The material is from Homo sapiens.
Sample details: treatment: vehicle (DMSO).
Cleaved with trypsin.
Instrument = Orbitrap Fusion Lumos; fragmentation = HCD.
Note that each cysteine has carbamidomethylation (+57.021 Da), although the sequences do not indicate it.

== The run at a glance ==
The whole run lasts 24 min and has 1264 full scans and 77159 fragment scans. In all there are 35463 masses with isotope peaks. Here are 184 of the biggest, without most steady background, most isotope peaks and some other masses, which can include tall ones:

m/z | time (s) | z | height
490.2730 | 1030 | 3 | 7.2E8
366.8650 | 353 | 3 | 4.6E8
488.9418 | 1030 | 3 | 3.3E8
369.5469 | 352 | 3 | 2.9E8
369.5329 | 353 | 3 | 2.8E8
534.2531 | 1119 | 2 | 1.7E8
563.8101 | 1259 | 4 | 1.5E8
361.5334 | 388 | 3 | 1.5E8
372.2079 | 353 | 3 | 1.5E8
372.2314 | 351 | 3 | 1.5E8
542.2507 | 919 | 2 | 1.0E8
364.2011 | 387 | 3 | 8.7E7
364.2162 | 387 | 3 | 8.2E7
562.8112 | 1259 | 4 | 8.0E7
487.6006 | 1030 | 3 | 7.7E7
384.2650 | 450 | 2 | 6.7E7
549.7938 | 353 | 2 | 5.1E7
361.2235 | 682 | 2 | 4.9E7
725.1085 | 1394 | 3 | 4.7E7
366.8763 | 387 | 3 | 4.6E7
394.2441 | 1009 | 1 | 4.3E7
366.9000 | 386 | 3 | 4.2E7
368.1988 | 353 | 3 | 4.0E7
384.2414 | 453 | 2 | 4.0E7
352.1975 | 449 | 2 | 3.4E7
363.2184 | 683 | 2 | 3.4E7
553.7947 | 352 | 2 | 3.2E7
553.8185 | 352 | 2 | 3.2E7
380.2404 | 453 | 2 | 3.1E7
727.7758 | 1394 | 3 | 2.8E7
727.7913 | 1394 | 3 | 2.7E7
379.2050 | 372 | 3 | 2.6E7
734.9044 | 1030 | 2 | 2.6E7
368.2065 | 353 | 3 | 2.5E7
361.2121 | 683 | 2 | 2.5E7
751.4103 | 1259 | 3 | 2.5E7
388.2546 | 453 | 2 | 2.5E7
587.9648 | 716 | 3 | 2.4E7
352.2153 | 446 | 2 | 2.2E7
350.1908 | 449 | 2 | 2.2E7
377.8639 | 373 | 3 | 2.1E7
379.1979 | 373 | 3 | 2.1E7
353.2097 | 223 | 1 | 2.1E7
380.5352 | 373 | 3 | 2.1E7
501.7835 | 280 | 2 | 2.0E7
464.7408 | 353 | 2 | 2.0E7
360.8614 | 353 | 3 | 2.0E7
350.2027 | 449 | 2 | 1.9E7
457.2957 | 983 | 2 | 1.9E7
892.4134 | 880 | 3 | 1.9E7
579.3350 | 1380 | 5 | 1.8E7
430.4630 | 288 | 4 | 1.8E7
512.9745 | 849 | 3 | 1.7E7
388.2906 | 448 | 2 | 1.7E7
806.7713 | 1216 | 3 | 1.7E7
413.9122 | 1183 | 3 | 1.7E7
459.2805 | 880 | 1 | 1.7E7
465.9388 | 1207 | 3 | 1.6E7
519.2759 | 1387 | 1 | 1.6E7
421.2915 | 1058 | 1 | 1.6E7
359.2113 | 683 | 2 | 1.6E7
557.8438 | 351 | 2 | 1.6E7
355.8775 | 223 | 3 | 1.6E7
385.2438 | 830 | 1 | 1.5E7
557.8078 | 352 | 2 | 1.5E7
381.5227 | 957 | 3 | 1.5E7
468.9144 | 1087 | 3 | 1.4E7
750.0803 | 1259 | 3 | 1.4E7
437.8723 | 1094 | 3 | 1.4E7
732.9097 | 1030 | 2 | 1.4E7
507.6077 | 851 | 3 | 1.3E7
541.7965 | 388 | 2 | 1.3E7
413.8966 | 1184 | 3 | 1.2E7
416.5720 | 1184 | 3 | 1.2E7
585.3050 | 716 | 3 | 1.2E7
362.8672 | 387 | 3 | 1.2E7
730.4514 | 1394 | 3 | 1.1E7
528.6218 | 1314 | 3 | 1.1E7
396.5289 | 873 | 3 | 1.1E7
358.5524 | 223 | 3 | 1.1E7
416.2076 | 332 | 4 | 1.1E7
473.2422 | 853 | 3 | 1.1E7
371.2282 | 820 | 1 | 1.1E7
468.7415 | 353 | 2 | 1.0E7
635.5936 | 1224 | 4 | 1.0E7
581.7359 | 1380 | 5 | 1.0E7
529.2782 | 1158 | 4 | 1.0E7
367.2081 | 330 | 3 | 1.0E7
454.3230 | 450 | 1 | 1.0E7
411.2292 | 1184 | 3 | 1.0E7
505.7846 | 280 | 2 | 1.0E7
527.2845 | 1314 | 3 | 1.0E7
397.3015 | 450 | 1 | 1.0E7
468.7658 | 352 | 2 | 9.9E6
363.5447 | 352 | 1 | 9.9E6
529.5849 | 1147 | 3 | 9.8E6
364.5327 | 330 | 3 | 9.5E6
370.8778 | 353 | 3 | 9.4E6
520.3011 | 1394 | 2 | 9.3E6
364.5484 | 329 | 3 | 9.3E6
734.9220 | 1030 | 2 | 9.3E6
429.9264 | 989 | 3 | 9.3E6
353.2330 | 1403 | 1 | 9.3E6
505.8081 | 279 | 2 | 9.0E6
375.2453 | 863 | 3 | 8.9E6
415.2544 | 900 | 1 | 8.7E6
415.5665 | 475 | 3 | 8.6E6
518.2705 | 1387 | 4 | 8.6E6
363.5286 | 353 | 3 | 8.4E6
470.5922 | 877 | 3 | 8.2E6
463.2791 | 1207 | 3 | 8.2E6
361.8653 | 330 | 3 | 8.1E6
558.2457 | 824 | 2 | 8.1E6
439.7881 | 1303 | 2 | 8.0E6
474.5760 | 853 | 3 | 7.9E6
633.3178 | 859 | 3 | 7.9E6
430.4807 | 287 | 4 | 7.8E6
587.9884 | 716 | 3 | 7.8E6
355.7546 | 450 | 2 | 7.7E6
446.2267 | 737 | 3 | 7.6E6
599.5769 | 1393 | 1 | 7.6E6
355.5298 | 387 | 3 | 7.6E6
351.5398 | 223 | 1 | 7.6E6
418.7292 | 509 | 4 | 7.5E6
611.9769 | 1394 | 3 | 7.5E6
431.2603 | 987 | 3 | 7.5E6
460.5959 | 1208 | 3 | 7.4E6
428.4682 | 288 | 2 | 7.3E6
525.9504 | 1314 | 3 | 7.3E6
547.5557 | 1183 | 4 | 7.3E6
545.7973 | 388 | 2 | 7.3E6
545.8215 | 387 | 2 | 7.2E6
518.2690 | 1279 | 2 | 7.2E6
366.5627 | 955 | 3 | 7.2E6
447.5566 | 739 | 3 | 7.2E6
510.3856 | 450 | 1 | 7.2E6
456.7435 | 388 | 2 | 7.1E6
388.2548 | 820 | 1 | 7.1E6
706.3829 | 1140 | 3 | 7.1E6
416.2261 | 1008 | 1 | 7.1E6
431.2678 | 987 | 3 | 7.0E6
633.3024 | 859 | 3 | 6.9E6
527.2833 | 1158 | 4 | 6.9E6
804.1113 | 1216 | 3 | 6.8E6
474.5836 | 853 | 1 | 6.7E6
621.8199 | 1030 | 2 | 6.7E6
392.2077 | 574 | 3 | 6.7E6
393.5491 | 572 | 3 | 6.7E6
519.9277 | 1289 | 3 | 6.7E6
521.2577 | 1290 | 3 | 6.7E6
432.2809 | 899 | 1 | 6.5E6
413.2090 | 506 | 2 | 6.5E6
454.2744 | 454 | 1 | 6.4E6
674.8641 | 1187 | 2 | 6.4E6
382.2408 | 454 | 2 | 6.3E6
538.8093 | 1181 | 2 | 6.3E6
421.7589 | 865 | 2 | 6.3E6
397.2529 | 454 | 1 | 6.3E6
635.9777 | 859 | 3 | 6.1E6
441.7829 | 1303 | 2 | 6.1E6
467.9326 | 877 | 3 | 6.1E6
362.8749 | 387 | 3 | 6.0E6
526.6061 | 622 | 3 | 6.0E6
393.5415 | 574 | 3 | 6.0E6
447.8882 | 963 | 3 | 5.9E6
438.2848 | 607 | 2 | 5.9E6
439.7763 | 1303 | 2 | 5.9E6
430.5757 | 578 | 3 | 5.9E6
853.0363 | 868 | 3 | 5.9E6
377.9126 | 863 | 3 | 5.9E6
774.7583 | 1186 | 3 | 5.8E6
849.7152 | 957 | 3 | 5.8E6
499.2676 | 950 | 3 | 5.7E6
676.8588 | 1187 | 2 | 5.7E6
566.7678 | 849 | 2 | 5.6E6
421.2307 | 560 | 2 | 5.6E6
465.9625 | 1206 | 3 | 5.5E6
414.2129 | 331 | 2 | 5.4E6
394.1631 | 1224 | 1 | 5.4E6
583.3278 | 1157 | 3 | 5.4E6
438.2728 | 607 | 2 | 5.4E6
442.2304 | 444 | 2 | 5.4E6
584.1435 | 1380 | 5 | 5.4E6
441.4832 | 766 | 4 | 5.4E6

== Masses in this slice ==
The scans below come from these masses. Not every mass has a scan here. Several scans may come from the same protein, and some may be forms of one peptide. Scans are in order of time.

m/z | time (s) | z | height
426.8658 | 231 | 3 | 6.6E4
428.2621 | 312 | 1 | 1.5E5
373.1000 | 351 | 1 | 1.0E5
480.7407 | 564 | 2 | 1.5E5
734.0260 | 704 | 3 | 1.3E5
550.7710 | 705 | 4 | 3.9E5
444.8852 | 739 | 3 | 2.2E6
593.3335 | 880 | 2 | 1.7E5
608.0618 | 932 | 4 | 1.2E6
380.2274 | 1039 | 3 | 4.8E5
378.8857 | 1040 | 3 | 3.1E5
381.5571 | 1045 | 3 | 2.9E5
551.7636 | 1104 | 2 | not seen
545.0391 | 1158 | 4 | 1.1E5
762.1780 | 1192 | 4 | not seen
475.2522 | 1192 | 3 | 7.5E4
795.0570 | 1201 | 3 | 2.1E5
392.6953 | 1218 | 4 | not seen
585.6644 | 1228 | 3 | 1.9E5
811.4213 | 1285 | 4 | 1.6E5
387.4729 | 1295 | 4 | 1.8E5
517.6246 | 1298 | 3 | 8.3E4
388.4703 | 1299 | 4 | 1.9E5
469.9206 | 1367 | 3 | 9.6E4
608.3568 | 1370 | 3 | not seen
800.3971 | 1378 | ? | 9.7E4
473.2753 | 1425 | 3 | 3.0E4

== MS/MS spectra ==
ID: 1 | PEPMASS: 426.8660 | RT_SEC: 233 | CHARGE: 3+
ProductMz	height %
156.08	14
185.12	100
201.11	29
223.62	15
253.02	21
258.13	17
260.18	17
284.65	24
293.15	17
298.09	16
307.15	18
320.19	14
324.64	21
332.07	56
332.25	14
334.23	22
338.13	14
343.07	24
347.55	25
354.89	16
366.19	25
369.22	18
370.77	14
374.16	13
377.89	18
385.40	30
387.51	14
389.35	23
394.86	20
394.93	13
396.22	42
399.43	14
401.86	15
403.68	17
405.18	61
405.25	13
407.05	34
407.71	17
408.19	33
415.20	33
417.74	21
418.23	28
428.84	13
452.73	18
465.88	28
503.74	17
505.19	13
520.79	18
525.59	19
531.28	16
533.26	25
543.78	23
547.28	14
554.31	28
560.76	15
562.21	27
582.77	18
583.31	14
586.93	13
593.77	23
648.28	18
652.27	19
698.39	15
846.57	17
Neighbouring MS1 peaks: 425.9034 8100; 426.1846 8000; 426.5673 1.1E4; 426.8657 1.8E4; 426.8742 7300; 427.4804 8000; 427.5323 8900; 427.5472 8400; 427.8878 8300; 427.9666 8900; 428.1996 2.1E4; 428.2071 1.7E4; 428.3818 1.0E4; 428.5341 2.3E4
Peptide candidates:
1) TGK(gg)TEDDSSPK, probability 90%
Identified fragments: 201.11 b3^2 | 258.13 y5-H2O^2 | 307.15 b5-H2O^2 | 324.64 y6^2 | 418.23 y4 | 533.26 y5 | 560.76 y9^2 | 648.28 y6

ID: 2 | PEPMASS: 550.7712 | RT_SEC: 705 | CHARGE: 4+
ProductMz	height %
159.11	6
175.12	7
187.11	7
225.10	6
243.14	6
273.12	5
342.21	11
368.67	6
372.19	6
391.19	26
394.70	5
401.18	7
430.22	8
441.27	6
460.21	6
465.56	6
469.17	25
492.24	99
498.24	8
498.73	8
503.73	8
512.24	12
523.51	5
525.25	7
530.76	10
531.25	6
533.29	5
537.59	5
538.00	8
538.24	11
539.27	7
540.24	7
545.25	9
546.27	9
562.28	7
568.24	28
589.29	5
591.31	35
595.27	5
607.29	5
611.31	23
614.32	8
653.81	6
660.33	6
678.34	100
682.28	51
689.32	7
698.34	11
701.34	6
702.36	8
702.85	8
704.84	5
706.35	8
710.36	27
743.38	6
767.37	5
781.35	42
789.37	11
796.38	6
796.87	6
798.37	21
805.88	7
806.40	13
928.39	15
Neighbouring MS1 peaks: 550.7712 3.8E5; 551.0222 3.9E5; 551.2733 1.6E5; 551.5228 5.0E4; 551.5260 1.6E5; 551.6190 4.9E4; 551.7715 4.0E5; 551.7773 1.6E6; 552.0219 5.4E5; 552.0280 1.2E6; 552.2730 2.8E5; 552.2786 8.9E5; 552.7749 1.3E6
Peptide candidates:
1) HSEDVNVK(gg)VSNAQSVTSER, probability 99%
Identified fragments: 159.11 int(VS-CO) | 175.12 y1 | 187.11 int(VS) | 225.10 b2 | 273.12 int(SNA) | 342.21 int(VK(gg)) | 372.19 int(VSNA) | 391.19 y3 | 394.70 y7-H2O^2 | 401.18 int(SNAQ) | 430.22 y8-H2O^2 | 465.56 b12^3 | 469.17 b4 | 492.24 y4 | 503.73 b8-NH3^2 | 512.24 b8^2 | 540.24 a5 | 546.27 p-H2O^4 | 568.24 b5 | 589.29 y11^2 | 591.31 y5 | 653.81 b11-NH3^2 | 660.33 y6-H2O | 678.34 y6 | 682.28 b6 | 689.32 b12-NH3^2 | 710.36 y12^2 | 781.35 b7 | 789.37 y7-NH3 | 796.38 b14-H2O^2 | 796.87 b14-NH3^2 | 806.40 y7

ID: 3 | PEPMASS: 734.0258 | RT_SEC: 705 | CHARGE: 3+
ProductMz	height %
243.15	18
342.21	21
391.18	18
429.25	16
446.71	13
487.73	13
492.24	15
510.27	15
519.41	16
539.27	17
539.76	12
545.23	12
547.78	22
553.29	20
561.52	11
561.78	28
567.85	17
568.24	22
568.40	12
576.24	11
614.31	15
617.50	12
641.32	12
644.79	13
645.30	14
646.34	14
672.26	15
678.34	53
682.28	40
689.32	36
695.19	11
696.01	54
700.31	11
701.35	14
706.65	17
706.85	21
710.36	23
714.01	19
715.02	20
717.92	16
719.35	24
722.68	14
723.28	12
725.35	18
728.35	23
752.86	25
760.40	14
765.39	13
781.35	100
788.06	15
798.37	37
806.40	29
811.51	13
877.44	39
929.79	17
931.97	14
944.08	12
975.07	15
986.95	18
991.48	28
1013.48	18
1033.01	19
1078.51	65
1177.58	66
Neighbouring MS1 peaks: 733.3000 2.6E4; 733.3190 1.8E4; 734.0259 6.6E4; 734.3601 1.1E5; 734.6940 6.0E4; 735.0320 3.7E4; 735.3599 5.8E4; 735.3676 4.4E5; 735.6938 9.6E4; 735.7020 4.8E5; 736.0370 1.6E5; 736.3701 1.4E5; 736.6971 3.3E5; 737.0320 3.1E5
Same neutral mass as scan 2, at another charge and at about the same time. The peaks in common include that scan's b5, b6, b7, y4, y6, y7 and y12^2.
Peptide candidates:
1) HSEDVNVK(gg)VSNAQSVTSER, probability 99%
Identified fragments: 342.21 int(VK(gg)) | 391.18 b7^2 | 429.25 int(K(gg)VS) | 487.73 y9-NH3^2 | 492.24 y4 | 539.76 y10^2 | 561.78 b9^2 | 568.24 b5 | 678.34 y6 | 682.28 b6 | 689.32 b12-NH3^2 | 710.36 y12^2 | 728.35 p-NH3^3 | 752.86 b13-H2O^2 | 781.35 b7 | 806.40 y7 | 877.44 y8 | 991.48 y9 | 1013.48 b18^2 | 1078.51 y10 | 1177.58 y11

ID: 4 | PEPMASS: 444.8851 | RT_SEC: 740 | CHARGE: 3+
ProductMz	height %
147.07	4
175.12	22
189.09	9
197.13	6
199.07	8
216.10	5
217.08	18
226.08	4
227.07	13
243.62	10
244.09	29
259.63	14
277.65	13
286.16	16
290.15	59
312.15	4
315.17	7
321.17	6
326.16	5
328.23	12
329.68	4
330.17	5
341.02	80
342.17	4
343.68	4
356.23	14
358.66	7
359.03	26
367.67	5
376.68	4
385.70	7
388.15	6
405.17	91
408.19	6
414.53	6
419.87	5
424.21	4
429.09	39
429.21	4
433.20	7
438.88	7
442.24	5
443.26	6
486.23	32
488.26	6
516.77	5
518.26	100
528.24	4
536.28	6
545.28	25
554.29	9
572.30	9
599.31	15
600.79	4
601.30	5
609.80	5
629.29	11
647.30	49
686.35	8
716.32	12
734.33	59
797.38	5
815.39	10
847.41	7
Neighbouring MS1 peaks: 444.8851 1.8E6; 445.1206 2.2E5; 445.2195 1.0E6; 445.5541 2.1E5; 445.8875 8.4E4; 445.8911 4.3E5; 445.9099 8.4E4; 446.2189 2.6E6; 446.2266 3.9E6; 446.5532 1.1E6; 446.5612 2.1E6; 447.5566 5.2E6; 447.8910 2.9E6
Peptide candidates:
1) DQK(gg)LSELDDR, probability 99%
Identified fragments: 175.12 y1 | 189.09 int(SE-CO) | 199.07 int(SE-H2O) | 216.10 a2 | 217.08 int(SE) | 226.08 b2-H2O | 227.07 b2-NH3 | 243.62 b3^2 | 244.09 b2 | 259.63 y4^2 | 290.15 y2 | 312.15 int(LSE-H2O) | 328.23 int(K(gg)L-CO) | 330.17 int(LSE) | 343.68 b5^2 | 356.23 int(K(gg)L) | 358.66 y6-H2O^2 | 367.67 y6^2 | 388.15 y3-NH3 | 405.17 y3 | 408.19 b6^2 | 424.21 y7^2 | 438.88 p-H2O^3 | 443.26 int(K(gg)LS) | 486.23 b3 | 518.26 y4 | 536.28 y8-H2O^2 | 545.28 y8^2 | 572.30 int(K(gg)LSE) | 599.31 b4 | 600.79 y9-NH3^2 | 601.30 y9-NH3^2 isotope | 629.29 y5-H2O | 647.30 y5 | 686.35 b5 | 716.32 y6-H2O | 734.33 y6 | 797.38 b6-H2O | 815.39 b6 | 847.41 y7

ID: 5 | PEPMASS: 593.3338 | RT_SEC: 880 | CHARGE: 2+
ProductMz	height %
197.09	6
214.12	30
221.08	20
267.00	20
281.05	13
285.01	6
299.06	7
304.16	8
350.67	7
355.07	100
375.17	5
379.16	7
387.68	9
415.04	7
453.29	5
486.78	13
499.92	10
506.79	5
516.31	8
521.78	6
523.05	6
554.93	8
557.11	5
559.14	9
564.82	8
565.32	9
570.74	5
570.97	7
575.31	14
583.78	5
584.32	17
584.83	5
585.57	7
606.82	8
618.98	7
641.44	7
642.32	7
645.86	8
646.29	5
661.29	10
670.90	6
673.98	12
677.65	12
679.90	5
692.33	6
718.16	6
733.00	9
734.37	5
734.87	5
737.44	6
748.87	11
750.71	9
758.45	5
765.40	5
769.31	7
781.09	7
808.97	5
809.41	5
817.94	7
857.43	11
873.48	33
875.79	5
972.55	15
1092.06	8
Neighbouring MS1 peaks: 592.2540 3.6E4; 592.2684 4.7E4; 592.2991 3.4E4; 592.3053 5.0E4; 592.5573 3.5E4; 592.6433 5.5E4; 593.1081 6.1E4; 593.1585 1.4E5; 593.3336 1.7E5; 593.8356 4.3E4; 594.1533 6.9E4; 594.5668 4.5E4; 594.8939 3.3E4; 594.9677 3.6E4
Peptide candidates:
1) VNVDK(gg)VLER, probability 99%
Identified fragments: 197.09 b2-NH3 | 214.12 b2 | 304.16 y2 | 486.78 y7^2 | 516.31 y4 | 758.45 y5 | 873.48 y6 | 972.55 y7

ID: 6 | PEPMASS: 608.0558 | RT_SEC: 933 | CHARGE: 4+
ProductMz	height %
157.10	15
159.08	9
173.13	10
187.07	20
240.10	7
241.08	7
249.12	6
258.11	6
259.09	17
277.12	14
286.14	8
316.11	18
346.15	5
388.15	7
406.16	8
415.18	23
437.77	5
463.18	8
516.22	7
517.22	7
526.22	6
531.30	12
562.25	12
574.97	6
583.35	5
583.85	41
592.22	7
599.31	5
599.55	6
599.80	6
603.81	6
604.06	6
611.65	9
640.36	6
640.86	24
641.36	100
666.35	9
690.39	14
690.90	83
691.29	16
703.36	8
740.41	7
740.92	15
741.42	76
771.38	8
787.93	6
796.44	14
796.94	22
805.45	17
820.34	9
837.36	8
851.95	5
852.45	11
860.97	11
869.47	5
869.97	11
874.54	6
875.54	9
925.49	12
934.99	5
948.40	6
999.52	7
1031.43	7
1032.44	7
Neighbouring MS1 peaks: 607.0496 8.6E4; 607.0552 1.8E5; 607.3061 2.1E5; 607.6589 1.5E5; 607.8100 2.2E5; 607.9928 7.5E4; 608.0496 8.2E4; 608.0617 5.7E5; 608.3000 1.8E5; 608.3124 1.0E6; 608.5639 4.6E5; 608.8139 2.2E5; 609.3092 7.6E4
Peptide candidates: none found

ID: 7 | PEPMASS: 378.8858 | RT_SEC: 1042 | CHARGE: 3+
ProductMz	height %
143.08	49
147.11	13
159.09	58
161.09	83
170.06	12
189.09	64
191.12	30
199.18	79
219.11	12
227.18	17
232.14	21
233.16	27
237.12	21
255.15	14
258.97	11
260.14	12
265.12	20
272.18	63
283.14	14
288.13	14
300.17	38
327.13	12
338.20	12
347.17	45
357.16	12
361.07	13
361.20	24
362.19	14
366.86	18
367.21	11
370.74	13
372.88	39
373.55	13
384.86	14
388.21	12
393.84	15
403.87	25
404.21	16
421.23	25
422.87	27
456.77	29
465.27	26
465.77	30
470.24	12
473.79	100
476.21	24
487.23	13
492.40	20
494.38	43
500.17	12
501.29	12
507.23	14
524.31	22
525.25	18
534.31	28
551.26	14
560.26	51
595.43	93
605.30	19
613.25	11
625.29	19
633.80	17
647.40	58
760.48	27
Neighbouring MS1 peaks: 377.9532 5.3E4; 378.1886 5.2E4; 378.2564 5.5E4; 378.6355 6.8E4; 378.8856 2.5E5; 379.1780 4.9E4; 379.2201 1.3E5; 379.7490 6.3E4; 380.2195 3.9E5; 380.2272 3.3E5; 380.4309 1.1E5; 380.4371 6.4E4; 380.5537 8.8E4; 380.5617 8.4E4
Peptide candidates:
1) STWLILHHK, probability 99%
Identified fragments: 147.11 y1 | 159.09 W immonium | 161.09 a2 | 189.09 b2 | 347.17 a3 | 357.16 b3-H2O | 372.88 p-H2O^3 | 388.21 int(LHH) | 404.21 y3-NH3 | 421.23 y3 | 465.27 y7-NH3^2 | 465.77 y7-NH3^2 isotope | 470.24 b4-H2O | 473.79 y7^2 | 501.29 int(ILHH) | 524.31 y8^2 | 534.31 y4 | 647.40 y5 | 760.48 y6

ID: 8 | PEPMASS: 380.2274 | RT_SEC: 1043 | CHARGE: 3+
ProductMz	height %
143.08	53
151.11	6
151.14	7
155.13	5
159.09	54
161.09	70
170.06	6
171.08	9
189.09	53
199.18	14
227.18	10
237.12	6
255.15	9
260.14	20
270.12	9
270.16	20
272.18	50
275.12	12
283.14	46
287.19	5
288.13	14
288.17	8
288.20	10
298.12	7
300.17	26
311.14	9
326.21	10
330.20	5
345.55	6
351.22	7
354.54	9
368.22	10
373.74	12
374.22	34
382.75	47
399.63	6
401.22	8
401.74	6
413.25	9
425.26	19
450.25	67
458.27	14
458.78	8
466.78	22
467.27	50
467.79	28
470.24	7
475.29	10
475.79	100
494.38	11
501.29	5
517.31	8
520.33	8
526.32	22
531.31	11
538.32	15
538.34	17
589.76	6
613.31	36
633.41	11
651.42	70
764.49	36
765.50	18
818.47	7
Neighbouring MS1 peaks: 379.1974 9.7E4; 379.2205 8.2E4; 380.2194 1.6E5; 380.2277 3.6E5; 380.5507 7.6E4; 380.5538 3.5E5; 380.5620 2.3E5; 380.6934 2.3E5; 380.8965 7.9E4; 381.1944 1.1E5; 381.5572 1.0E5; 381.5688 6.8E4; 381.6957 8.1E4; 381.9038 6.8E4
Compared with scan 7, this peptide measures about 4.02 Da heavier. Recurring here: scan 7's b2. Shifted by that mass, divided by the ion's charge: scan 7's y1 to 151.14, y3 to 425.26, y4 to 538.34, y5 to 651.42, y8^2 to 526.32.
Peptide candidates:
1) STWLILHHK(+4), probability 99%
Identified fragments: 151.14 y1 | 159.09 W immonium | 161.09 a2 | 171.08 b2-H2O | 189.09 b2 | 288.20 y2 | 326.21 y5^2 | 351.22 y8^3 | 374.22 p-H2O^3 | 401.22 int(TWL) | 413.25 int(WLI) | 425.26 y3 | 470.24 b4-H2O | 501.29 int(ILHH) | 520.33 y4-H2O | 526.32 y8^2 | 538.34 y4 | 651.42 y5

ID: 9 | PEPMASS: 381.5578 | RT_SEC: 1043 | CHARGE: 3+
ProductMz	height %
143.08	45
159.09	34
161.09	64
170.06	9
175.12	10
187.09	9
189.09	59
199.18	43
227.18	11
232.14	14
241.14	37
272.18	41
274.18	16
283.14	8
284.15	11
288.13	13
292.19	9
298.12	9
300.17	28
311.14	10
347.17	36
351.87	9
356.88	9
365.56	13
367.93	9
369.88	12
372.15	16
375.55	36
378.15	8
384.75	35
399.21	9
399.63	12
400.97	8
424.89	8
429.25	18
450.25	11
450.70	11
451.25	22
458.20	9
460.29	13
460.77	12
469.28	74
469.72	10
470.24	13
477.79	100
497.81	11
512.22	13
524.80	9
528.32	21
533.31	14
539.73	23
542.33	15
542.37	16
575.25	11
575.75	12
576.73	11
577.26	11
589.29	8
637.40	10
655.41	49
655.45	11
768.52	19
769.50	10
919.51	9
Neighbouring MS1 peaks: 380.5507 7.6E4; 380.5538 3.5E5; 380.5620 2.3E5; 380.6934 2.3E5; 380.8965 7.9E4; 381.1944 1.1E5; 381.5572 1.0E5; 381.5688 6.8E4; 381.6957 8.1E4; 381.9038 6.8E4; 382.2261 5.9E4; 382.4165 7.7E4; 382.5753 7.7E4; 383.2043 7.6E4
Relative to scan 7, the neutral mass is about 8.02 Da heavier. Shared peaks include that scan's b2. Shifted by that mass, divided by the ion's charge: scan 7's y3 to 429.25, y4 to 542.33, y5 to 655.41, y7^2 to 477.79, y8^2 to 528.32.
Peptide candidates:
1) STWLILHHK(+8), probability 99%
Identified fragments: 159.09 W immonium | 161.09 a2 | 189.09 b2 | 199.18 int(LI-CO) | 227.18 int(LI) | 272.18 int(WL-CO) | 274.18 y2-H2O | 288.13 int(TW) | 292.19 y2 | 300.17 int(WL) | 347.17 a3 | 375.55 p-H2O^3 | 384.75 y6^2 | 429.25 y3 | 469.28 y7-NH3^2 | 470.24 b4-H2O | 477.79 y7^2 | 528.32 y8^2 | 542.33 y4 | 655.41 y5

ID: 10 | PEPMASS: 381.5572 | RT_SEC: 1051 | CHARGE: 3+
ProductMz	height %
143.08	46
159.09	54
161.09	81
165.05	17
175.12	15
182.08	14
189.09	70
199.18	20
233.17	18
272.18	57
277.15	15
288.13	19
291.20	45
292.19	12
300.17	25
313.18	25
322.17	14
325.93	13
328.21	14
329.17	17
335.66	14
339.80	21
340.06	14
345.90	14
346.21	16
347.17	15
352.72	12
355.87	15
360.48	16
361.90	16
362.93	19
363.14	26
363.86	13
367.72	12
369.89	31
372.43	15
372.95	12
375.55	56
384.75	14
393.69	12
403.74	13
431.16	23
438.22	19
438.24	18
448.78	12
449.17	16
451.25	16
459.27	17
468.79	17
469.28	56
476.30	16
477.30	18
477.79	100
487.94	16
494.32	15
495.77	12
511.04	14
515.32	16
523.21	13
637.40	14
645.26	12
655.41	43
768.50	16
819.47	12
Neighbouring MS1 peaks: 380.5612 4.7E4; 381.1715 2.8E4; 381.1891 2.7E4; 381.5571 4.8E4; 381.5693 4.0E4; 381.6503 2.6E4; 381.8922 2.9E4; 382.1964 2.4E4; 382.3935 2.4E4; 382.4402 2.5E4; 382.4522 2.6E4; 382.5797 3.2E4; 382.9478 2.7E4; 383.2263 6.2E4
Same precursor as scan 9 and at about the same time. The peaks in common include scan 9's b2, y2, y5, y6^2 and y7^2.
Peptide candidates:
1) STWLILHHK(+8), probability 90%
Identified fragments: 159.09 W immonium | 161.09 a2 | 189.09 b2 | 292.19 y2 | 328.21 y5^2 | 347.17 a3 | 375.55 p-H2O^3 | 384.75 y6^2 | 469.28 y7-NH3^2 | 477.79 y7^2 | 655.41 y5 | 768.50 y6

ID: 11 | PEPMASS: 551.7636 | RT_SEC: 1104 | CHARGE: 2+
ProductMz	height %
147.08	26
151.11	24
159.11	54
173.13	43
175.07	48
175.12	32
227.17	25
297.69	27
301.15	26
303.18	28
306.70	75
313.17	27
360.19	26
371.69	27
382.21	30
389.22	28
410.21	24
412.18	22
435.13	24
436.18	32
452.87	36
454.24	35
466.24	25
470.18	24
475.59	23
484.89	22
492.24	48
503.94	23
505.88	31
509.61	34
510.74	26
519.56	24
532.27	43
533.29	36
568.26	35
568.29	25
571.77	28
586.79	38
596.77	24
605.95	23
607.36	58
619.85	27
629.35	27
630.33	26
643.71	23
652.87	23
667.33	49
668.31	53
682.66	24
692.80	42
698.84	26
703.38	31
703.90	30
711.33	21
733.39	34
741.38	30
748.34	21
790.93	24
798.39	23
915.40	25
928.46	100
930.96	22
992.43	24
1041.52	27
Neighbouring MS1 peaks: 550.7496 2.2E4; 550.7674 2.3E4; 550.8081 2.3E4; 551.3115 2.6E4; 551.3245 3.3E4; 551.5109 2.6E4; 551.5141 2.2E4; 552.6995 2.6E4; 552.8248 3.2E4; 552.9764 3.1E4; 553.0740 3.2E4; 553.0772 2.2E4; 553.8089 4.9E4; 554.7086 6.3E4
Peptide candidates: none found

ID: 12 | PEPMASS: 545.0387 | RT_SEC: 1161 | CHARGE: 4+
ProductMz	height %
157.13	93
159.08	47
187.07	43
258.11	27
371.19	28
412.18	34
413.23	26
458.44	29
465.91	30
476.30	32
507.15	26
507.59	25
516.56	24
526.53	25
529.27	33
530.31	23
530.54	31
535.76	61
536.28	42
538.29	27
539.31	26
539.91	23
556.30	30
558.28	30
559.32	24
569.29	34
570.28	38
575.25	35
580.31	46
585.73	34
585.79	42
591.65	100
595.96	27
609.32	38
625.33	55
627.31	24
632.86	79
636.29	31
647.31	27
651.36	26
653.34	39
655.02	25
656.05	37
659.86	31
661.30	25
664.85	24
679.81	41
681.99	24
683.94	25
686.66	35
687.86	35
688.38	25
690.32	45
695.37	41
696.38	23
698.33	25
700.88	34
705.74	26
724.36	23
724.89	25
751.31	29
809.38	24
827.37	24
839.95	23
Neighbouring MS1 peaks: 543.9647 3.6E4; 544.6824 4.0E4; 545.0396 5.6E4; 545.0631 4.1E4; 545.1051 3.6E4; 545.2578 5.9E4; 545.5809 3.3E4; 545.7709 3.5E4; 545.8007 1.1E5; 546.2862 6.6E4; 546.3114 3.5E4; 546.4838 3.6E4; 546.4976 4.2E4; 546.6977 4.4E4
Peptide candidates:
1) ADALQAGASQFETSAAKLK(gg)R, probability 50%
2) ADALQAGASQFETSAAK(gg)LKR, probability 40%
Identified fragments (best match): 159.08 a2 | 187.07 b2 | 258.11 b3 | 371.19 b4 | 559.32 y9^2 | 570.28 b6 | 627.31 b7 | 632.86 y10^2 | 688.38 y11-NH3^2 | 698.33 b8 | 839.95 y15^2

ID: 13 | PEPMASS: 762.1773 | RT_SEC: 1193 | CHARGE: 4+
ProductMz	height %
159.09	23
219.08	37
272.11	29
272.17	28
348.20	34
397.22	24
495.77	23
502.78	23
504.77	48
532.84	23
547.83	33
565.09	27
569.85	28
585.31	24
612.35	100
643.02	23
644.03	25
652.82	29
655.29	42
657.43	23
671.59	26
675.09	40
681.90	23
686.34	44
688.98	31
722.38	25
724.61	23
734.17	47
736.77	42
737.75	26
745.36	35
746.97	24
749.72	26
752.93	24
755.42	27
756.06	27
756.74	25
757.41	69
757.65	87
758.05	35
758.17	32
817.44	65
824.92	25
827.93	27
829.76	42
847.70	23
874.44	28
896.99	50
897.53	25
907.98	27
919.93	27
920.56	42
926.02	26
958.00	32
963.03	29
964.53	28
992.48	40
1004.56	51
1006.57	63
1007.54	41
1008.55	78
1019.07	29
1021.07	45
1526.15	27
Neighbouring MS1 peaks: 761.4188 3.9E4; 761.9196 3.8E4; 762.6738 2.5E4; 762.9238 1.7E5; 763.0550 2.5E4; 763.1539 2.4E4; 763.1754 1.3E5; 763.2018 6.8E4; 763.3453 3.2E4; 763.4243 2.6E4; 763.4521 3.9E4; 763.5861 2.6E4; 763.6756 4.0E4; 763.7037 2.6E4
Peptide candidates: unassigned

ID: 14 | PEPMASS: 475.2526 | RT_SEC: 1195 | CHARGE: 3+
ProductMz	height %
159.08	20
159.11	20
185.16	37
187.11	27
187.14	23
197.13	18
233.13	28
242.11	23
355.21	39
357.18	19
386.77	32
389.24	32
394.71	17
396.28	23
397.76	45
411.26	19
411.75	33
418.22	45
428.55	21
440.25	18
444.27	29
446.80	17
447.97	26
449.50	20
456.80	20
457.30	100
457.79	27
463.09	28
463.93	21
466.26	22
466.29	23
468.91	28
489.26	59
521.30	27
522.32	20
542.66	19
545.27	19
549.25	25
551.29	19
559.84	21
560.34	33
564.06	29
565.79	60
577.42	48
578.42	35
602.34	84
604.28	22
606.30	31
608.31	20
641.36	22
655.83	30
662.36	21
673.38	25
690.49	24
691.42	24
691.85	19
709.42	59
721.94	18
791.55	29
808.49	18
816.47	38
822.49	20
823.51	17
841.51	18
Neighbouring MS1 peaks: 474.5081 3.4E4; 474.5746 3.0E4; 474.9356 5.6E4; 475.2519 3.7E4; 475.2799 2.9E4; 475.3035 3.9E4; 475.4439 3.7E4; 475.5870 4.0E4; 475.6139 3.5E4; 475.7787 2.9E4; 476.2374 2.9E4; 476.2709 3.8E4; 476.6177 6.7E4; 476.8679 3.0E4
Peptide candidates:
1) LVM(ox)LYALHYER, probability 90%
Identified fragments: 185.16 a2 | 394.71 y6^2 | 604.28 y4 | 606.30 y9^2 | 655.83 y10^2

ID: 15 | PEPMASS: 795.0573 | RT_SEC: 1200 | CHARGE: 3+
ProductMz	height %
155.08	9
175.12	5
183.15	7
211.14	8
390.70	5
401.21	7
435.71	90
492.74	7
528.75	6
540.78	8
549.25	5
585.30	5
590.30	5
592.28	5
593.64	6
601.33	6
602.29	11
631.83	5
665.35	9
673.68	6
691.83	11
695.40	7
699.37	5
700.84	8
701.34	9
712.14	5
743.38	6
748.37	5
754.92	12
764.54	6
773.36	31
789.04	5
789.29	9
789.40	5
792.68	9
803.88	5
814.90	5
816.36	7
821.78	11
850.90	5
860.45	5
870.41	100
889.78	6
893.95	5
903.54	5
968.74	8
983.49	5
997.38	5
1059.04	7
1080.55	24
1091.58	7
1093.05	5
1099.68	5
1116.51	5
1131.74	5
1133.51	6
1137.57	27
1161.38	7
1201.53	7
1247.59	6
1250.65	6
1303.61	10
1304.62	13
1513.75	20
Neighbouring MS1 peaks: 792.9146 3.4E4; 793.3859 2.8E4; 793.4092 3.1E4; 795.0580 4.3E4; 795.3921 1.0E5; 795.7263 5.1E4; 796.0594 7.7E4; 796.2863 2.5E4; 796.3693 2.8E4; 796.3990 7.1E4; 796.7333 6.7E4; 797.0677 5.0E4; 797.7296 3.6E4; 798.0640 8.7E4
Peptide candidates:
1) GK(gg)TSLDTSNDLGPLPPGWEER, probability 90%
Identified fragments: 155.08 int(GP) | 175.12 y1 | 183.15 int(PL-CO) | 211.14 int(PL) | 401.21 b3 | 435.71 y7^2 | 540.78 y9^2 | 601.33 b5 | 691.83 b13-H2O^2 | 700.84 b13^2 | 701.34 b13^2 isotope | 748.37 b14-H2O^2 | 773.36 y6 | 870.41 y7 | 983.49 y8 | 1080.55 y9 | 1133.51 b10 | 1137.57 y10 | 1250.65 y11 | 1303.61 b12 | 1304.62 b12 isotope | 1513.75 b14

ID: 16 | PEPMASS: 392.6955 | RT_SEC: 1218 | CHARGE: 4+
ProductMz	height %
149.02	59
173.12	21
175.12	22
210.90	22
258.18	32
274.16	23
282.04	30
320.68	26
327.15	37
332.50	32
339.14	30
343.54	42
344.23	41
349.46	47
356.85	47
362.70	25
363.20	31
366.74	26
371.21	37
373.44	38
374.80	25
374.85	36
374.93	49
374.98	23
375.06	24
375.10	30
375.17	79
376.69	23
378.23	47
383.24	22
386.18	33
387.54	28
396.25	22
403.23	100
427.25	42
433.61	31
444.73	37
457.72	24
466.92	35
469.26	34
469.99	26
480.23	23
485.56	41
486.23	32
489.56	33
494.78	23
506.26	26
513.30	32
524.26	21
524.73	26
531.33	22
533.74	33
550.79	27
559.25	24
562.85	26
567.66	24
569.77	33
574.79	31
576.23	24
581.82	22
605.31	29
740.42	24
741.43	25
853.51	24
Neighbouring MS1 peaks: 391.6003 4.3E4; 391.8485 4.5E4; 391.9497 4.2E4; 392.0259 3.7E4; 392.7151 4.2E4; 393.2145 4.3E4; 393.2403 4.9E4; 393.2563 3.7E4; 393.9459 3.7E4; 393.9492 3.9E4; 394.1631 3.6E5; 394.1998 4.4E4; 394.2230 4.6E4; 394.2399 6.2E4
Peptide candidates:
1) ICFHHHFSVVER, probability 90%
Identified fragments: 175.12 y1 | 327.15 b7^3 | 403.23 y3 | 485.56 y11^3 | 524.73 b8-H2O^2 | 533.74 b8^2

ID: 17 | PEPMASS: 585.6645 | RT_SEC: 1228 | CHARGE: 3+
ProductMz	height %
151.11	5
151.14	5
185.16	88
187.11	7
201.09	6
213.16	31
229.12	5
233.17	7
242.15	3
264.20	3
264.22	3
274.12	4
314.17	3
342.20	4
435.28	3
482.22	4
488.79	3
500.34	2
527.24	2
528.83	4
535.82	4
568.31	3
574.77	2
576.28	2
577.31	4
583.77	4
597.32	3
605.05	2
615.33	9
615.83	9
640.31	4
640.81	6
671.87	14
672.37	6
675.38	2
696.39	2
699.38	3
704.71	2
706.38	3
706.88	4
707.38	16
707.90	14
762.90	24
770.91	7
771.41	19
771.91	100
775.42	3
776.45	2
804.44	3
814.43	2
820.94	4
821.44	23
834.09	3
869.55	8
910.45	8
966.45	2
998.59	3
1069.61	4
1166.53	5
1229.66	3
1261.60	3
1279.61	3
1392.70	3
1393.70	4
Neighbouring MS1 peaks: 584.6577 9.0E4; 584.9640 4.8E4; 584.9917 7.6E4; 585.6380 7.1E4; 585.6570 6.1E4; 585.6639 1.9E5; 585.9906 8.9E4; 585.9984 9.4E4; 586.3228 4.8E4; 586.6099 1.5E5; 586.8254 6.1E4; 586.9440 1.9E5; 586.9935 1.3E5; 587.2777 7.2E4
Peptide candidates:
1) LVEALCAEHQINLIK(+4), probability 99%
Identified fragments: 151.14 y1 | 185.16 a2 | 201.09 int(EA) | 213.16 b2 | 229.12 int(VE) | 242.15 int(QI) | 264.22 y2 | 274.12 int(LC) | 314.17 int(EAL) | 342.20 b3 | 435.28 y7^2 | 576.28 b10^2 | 671.87 y11^2 | 762.90 y13-H2O^2 | 771.91 y13^2 | 821.44 y14^2 | 869.55 y7 | 998.59 y8 | 1229.66 y10

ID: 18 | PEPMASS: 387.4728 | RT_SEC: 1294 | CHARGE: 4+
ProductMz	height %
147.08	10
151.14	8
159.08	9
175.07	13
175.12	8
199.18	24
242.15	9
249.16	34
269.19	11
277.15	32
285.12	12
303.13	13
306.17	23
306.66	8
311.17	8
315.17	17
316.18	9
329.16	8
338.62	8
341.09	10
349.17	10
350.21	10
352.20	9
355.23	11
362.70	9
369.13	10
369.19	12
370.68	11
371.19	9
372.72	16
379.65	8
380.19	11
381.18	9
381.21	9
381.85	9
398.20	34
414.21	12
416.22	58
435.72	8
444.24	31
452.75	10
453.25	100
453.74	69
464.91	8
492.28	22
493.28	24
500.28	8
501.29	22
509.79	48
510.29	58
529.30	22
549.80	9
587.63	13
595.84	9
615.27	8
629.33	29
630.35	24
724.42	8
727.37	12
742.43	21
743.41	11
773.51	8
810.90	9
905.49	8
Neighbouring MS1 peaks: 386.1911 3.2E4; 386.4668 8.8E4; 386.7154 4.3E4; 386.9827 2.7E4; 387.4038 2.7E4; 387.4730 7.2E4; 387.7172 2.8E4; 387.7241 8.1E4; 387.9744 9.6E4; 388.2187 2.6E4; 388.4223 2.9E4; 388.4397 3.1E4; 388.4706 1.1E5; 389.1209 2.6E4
Peptide candidates:
1) LSSAGLIYLHFGHK(+4), probability 99%
Identified fragments: 151.14 y1 | 242.15 int(AGL) | 303.13 int(SSAG) | 306.66 y5-NH3^2 | 355.23 int(AGLI) | 398.20 b5-H2O | 414.21 int(YLH) | 416.22 b5 | 453.25 y7^2 | 492.28 y4 | 509.79 y8^2 | 529.30 b6 | 630.35 b12^2 | 742.43 y6 | 905.49 y7

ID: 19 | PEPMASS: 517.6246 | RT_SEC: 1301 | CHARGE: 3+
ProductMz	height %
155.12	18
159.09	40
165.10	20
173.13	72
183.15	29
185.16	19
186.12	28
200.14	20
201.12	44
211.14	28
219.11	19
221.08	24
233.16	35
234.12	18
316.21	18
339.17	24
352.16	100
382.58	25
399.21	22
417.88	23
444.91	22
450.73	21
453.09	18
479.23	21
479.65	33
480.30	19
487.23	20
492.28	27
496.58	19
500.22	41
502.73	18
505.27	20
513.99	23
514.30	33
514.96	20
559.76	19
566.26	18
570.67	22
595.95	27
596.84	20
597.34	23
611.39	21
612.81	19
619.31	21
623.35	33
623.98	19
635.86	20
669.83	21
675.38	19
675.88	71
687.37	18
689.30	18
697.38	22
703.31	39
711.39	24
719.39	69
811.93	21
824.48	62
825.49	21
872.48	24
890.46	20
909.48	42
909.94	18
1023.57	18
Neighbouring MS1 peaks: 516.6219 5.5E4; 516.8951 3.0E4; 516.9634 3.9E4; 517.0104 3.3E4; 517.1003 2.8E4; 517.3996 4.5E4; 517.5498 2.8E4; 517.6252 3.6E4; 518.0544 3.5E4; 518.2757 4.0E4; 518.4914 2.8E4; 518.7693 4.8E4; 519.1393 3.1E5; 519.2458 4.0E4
Peptide candidates:
1) LSSAGLIYLHFGHK(+8), probability 35%
Identified fragments: 173.13 a2 | 201.12 b2 | 596.84 y10^2 | 597.34 y10^2 isotope | 675.88 y12^2 | 719.39 y13^2 | 909.48 y7

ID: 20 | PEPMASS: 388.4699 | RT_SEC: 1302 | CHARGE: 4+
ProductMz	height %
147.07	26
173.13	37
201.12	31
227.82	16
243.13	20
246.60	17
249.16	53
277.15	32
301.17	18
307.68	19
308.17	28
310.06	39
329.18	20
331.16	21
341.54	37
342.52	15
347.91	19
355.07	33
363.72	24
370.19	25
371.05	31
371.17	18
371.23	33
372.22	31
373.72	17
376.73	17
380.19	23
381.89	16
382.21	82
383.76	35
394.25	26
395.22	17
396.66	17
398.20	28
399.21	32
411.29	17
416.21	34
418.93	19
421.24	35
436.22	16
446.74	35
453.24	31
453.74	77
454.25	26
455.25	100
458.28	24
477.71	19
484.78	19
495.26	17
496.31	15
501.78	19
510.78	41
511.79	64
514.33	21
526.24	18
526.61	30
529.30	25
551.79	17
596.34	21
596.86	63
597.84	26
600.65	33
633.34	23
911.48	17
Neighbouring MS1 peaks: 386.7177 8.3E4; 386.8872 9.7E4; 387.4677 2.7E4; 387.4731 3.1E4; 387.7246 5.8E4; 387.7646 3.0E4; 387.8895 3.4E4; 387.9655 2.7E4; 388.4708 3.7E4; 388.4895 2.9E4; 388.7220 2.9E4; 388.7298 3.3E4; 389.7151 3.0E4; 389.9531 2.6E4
Relative to scan 18, the neutral mass is about 3.99 Da heavier. Recurring here: that scan's b5 and b6. Moved by the same mass, divided by the ion's charge: scan 18's y7^2 to 455.25, y8^2 to 511.79.
Peptide candidates:
1) LSSAGLIYLHFGHK(+8), probability 70%
Identified fragments: 173.13 a2 | 201.12 b2 | 329.18 int(SAGL) | 373.72 y6^2 | 398.20 b5-H2O | 416.21 b5 | 446.74 y7-NH3^2 | 455.25 y7^2 | 511.79 y8^2 | 529.30 b6 | 633.34 y5

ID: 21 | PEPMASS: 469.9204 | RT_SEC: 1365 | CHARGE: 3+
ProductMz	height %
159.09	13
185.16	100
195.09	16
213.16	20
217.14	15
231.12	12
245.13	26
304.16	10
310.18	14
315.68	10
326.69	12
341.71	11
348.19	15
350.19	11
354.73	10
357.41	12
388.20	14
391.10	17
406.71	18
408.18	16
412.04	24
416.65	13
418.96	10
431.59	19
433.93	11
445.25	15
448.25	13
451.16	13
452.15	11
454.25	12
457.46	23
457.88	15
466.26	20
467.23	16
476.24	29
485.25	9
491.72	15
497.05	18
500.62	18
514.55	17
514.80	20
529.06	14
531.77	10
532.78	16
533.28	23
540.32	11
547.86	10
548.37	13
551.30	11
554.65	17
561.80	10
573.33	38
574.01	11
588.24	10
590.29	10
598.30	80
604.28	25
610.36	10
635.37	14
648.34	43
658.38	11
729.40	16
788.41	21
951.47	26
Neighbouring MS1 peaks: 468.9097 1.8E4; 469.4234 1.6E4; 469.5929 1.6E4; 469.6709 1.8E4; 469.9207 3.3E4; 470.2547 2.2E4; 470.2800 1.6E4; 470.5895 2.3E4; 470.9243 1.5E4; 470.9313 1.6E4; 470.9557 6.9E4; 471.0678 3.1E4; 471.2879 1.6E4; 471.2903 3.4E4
Peptide candidates:
1) LVMLYALHYER, probability 99%
Identified fragments: 185.16 a2 | 213.16 b2 | 304.16 y2 | 348.19 int(LYA) | 350.19 y5-H2O^2 | 467.23 y3 | 476.24 y7^2 | 485.25 int(YALH) | 532.78 y8^2 | 598.30 y9^2 | 604.28 y4 | 788.41 y6 | 951.47 y7

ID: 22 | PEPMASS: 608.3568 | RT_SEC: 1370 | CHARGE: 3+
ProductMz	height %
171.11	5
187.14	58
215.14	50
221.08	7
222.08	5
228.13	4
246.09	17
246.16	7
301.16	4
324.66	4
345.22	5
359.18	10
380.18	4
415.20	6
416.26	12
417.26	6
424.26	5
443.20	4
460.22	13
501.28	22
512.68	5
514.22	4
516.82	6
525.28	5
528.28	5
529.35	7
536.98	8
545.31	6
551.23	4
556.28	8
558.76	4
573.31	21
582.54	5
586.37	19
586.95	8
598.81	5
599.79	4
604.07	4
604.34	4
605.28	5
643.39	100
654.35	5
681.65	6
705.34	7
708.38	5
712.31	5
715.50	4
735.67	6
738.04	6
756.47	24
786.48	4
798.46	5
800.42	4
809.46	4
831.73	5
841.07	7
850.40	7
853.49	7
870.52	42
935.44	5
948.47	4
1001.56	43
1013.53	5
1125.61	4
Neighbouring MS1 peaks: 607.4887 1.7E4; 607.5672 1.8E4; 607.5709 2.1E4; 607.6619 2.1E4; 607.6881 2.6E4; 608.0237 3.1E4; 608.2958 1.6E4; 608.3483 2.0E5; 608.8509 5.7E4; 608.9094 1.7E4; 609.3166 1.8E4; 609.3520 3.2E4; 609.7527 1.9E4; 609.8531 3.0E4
Peptide candidates: unassigned

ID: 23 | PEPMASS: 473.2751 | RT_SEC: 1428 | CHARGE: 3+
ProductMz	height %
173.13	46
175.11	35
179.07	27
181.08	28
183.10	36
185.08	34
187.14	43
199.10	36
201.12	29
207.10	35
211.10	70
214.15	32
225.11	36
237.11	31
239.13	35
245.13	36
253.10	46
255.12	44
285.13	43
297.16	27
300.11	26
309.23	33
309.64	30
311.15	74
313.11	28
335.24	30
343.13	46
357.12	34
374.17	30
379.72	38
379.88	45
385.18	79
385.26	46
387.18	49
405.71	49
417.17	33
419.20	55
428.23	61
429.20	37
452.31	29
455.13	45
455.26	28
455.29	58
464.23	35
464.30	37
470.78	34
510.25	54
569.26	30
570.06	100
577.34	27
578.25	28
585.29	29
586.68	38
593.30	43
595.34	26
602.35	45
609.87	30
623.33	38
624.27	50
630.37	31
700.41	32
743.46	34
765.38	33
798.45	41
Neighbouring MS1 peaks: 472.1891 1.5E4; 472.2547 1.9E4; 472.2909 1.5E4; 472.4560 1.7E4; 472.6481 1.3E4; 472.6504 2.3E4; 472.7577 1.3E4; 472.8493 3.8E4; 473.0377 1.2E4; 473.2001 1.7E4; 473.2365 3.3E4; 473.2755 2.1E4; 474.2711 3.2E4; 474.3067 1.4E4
Peptide candidates: none found

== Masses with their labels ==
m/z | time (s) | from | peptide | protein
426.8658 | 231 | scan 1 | TGK(gg)TEDDSSPK | SLC16A7
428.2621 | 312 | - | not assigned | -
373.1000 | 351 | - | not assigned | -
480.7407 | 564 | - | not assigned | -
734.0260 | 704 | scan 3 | HSEDVNVK(gg)VSNAQSVTSER | SLC16A7
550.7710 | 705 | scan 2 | HSEDVNVK(gg)VSNAQSVTSER | SLC16A7
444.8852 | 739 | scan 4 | DQK(gg)LSELDDR | VAMP2 (or a close relative)
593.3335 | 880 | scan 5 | VNVDK(gg)VLER | VAMP2 (or a close relative)
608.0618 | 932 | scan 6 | not assigned | -
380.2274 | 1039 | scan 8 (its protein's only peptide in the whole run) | STWLILHHK(+4) | CYB5A (rests on one peptide)
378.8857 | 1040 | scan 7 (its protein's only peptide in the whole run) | STWLILHHK | CYB5A (rests on one peptide)
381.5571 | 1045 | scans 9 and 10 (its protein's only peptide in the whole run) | STWLILHHK(+8) | CYB5A (rests on one peptide)
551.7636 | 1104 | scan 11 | not assigned | -
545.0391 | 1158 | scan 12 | ADALQAGASQFETSAAKLK(gg)R (site uncertain) | VAMP2 (or a close relative)
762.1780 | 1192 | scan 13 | not assigned | -
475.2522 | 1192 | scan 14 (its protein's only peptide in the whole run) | LVM(ox)LYALHYER | VPS45 (rests on one peptide)
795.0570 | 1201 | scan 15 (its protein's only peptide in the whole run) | GK(gg)TSLDTSNDLGPLPPGWEER | NEDD4 (rests on one peptide)
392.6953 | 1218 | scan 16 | ICFHHHFSVVER | AP3D1
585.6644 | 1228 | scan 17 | LVEALCAEHQINLIK(+4) | RPS12
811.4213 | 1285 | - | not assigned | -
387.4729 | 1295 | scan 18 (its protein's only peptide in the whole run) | LSSAGLIYLHFGHK(+4) | MYG1 (rests on one peptide)
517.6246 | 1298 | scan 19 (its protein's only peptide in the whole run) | LSSAGLIYLHFGHK(+8) (only a guess) | MYG1, if the peptide is right (rests on one peptide)
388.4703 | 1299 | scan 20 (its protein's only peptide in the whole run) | LSSAGLIYLHFGHK(+8) (uncertain) | MYG1, if the peptide is right (rests on one peptide)
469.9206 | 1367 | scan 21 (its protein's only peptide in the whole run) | LVMLYALHYER | VPS45 (rests on one peptide)
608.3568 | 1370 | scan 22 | not assigned | -
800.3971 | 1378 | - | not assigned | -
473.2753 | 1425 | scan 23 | not assigned | -

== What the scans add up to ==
- Scans 1, 2 and 3: 2 peptides of Monocarboxylate transporter 2 (SLC16A7, O60669). These scans cover residues 211-221 and 456-474 of its 478 residues.
- Scans 4, 5 and 12: 3 peptides of Vesicle-associated membrane protein 2 (VAMP2, P63027). These scans cover residues 48-86 of its 116 residues. Each could also come from a close relative.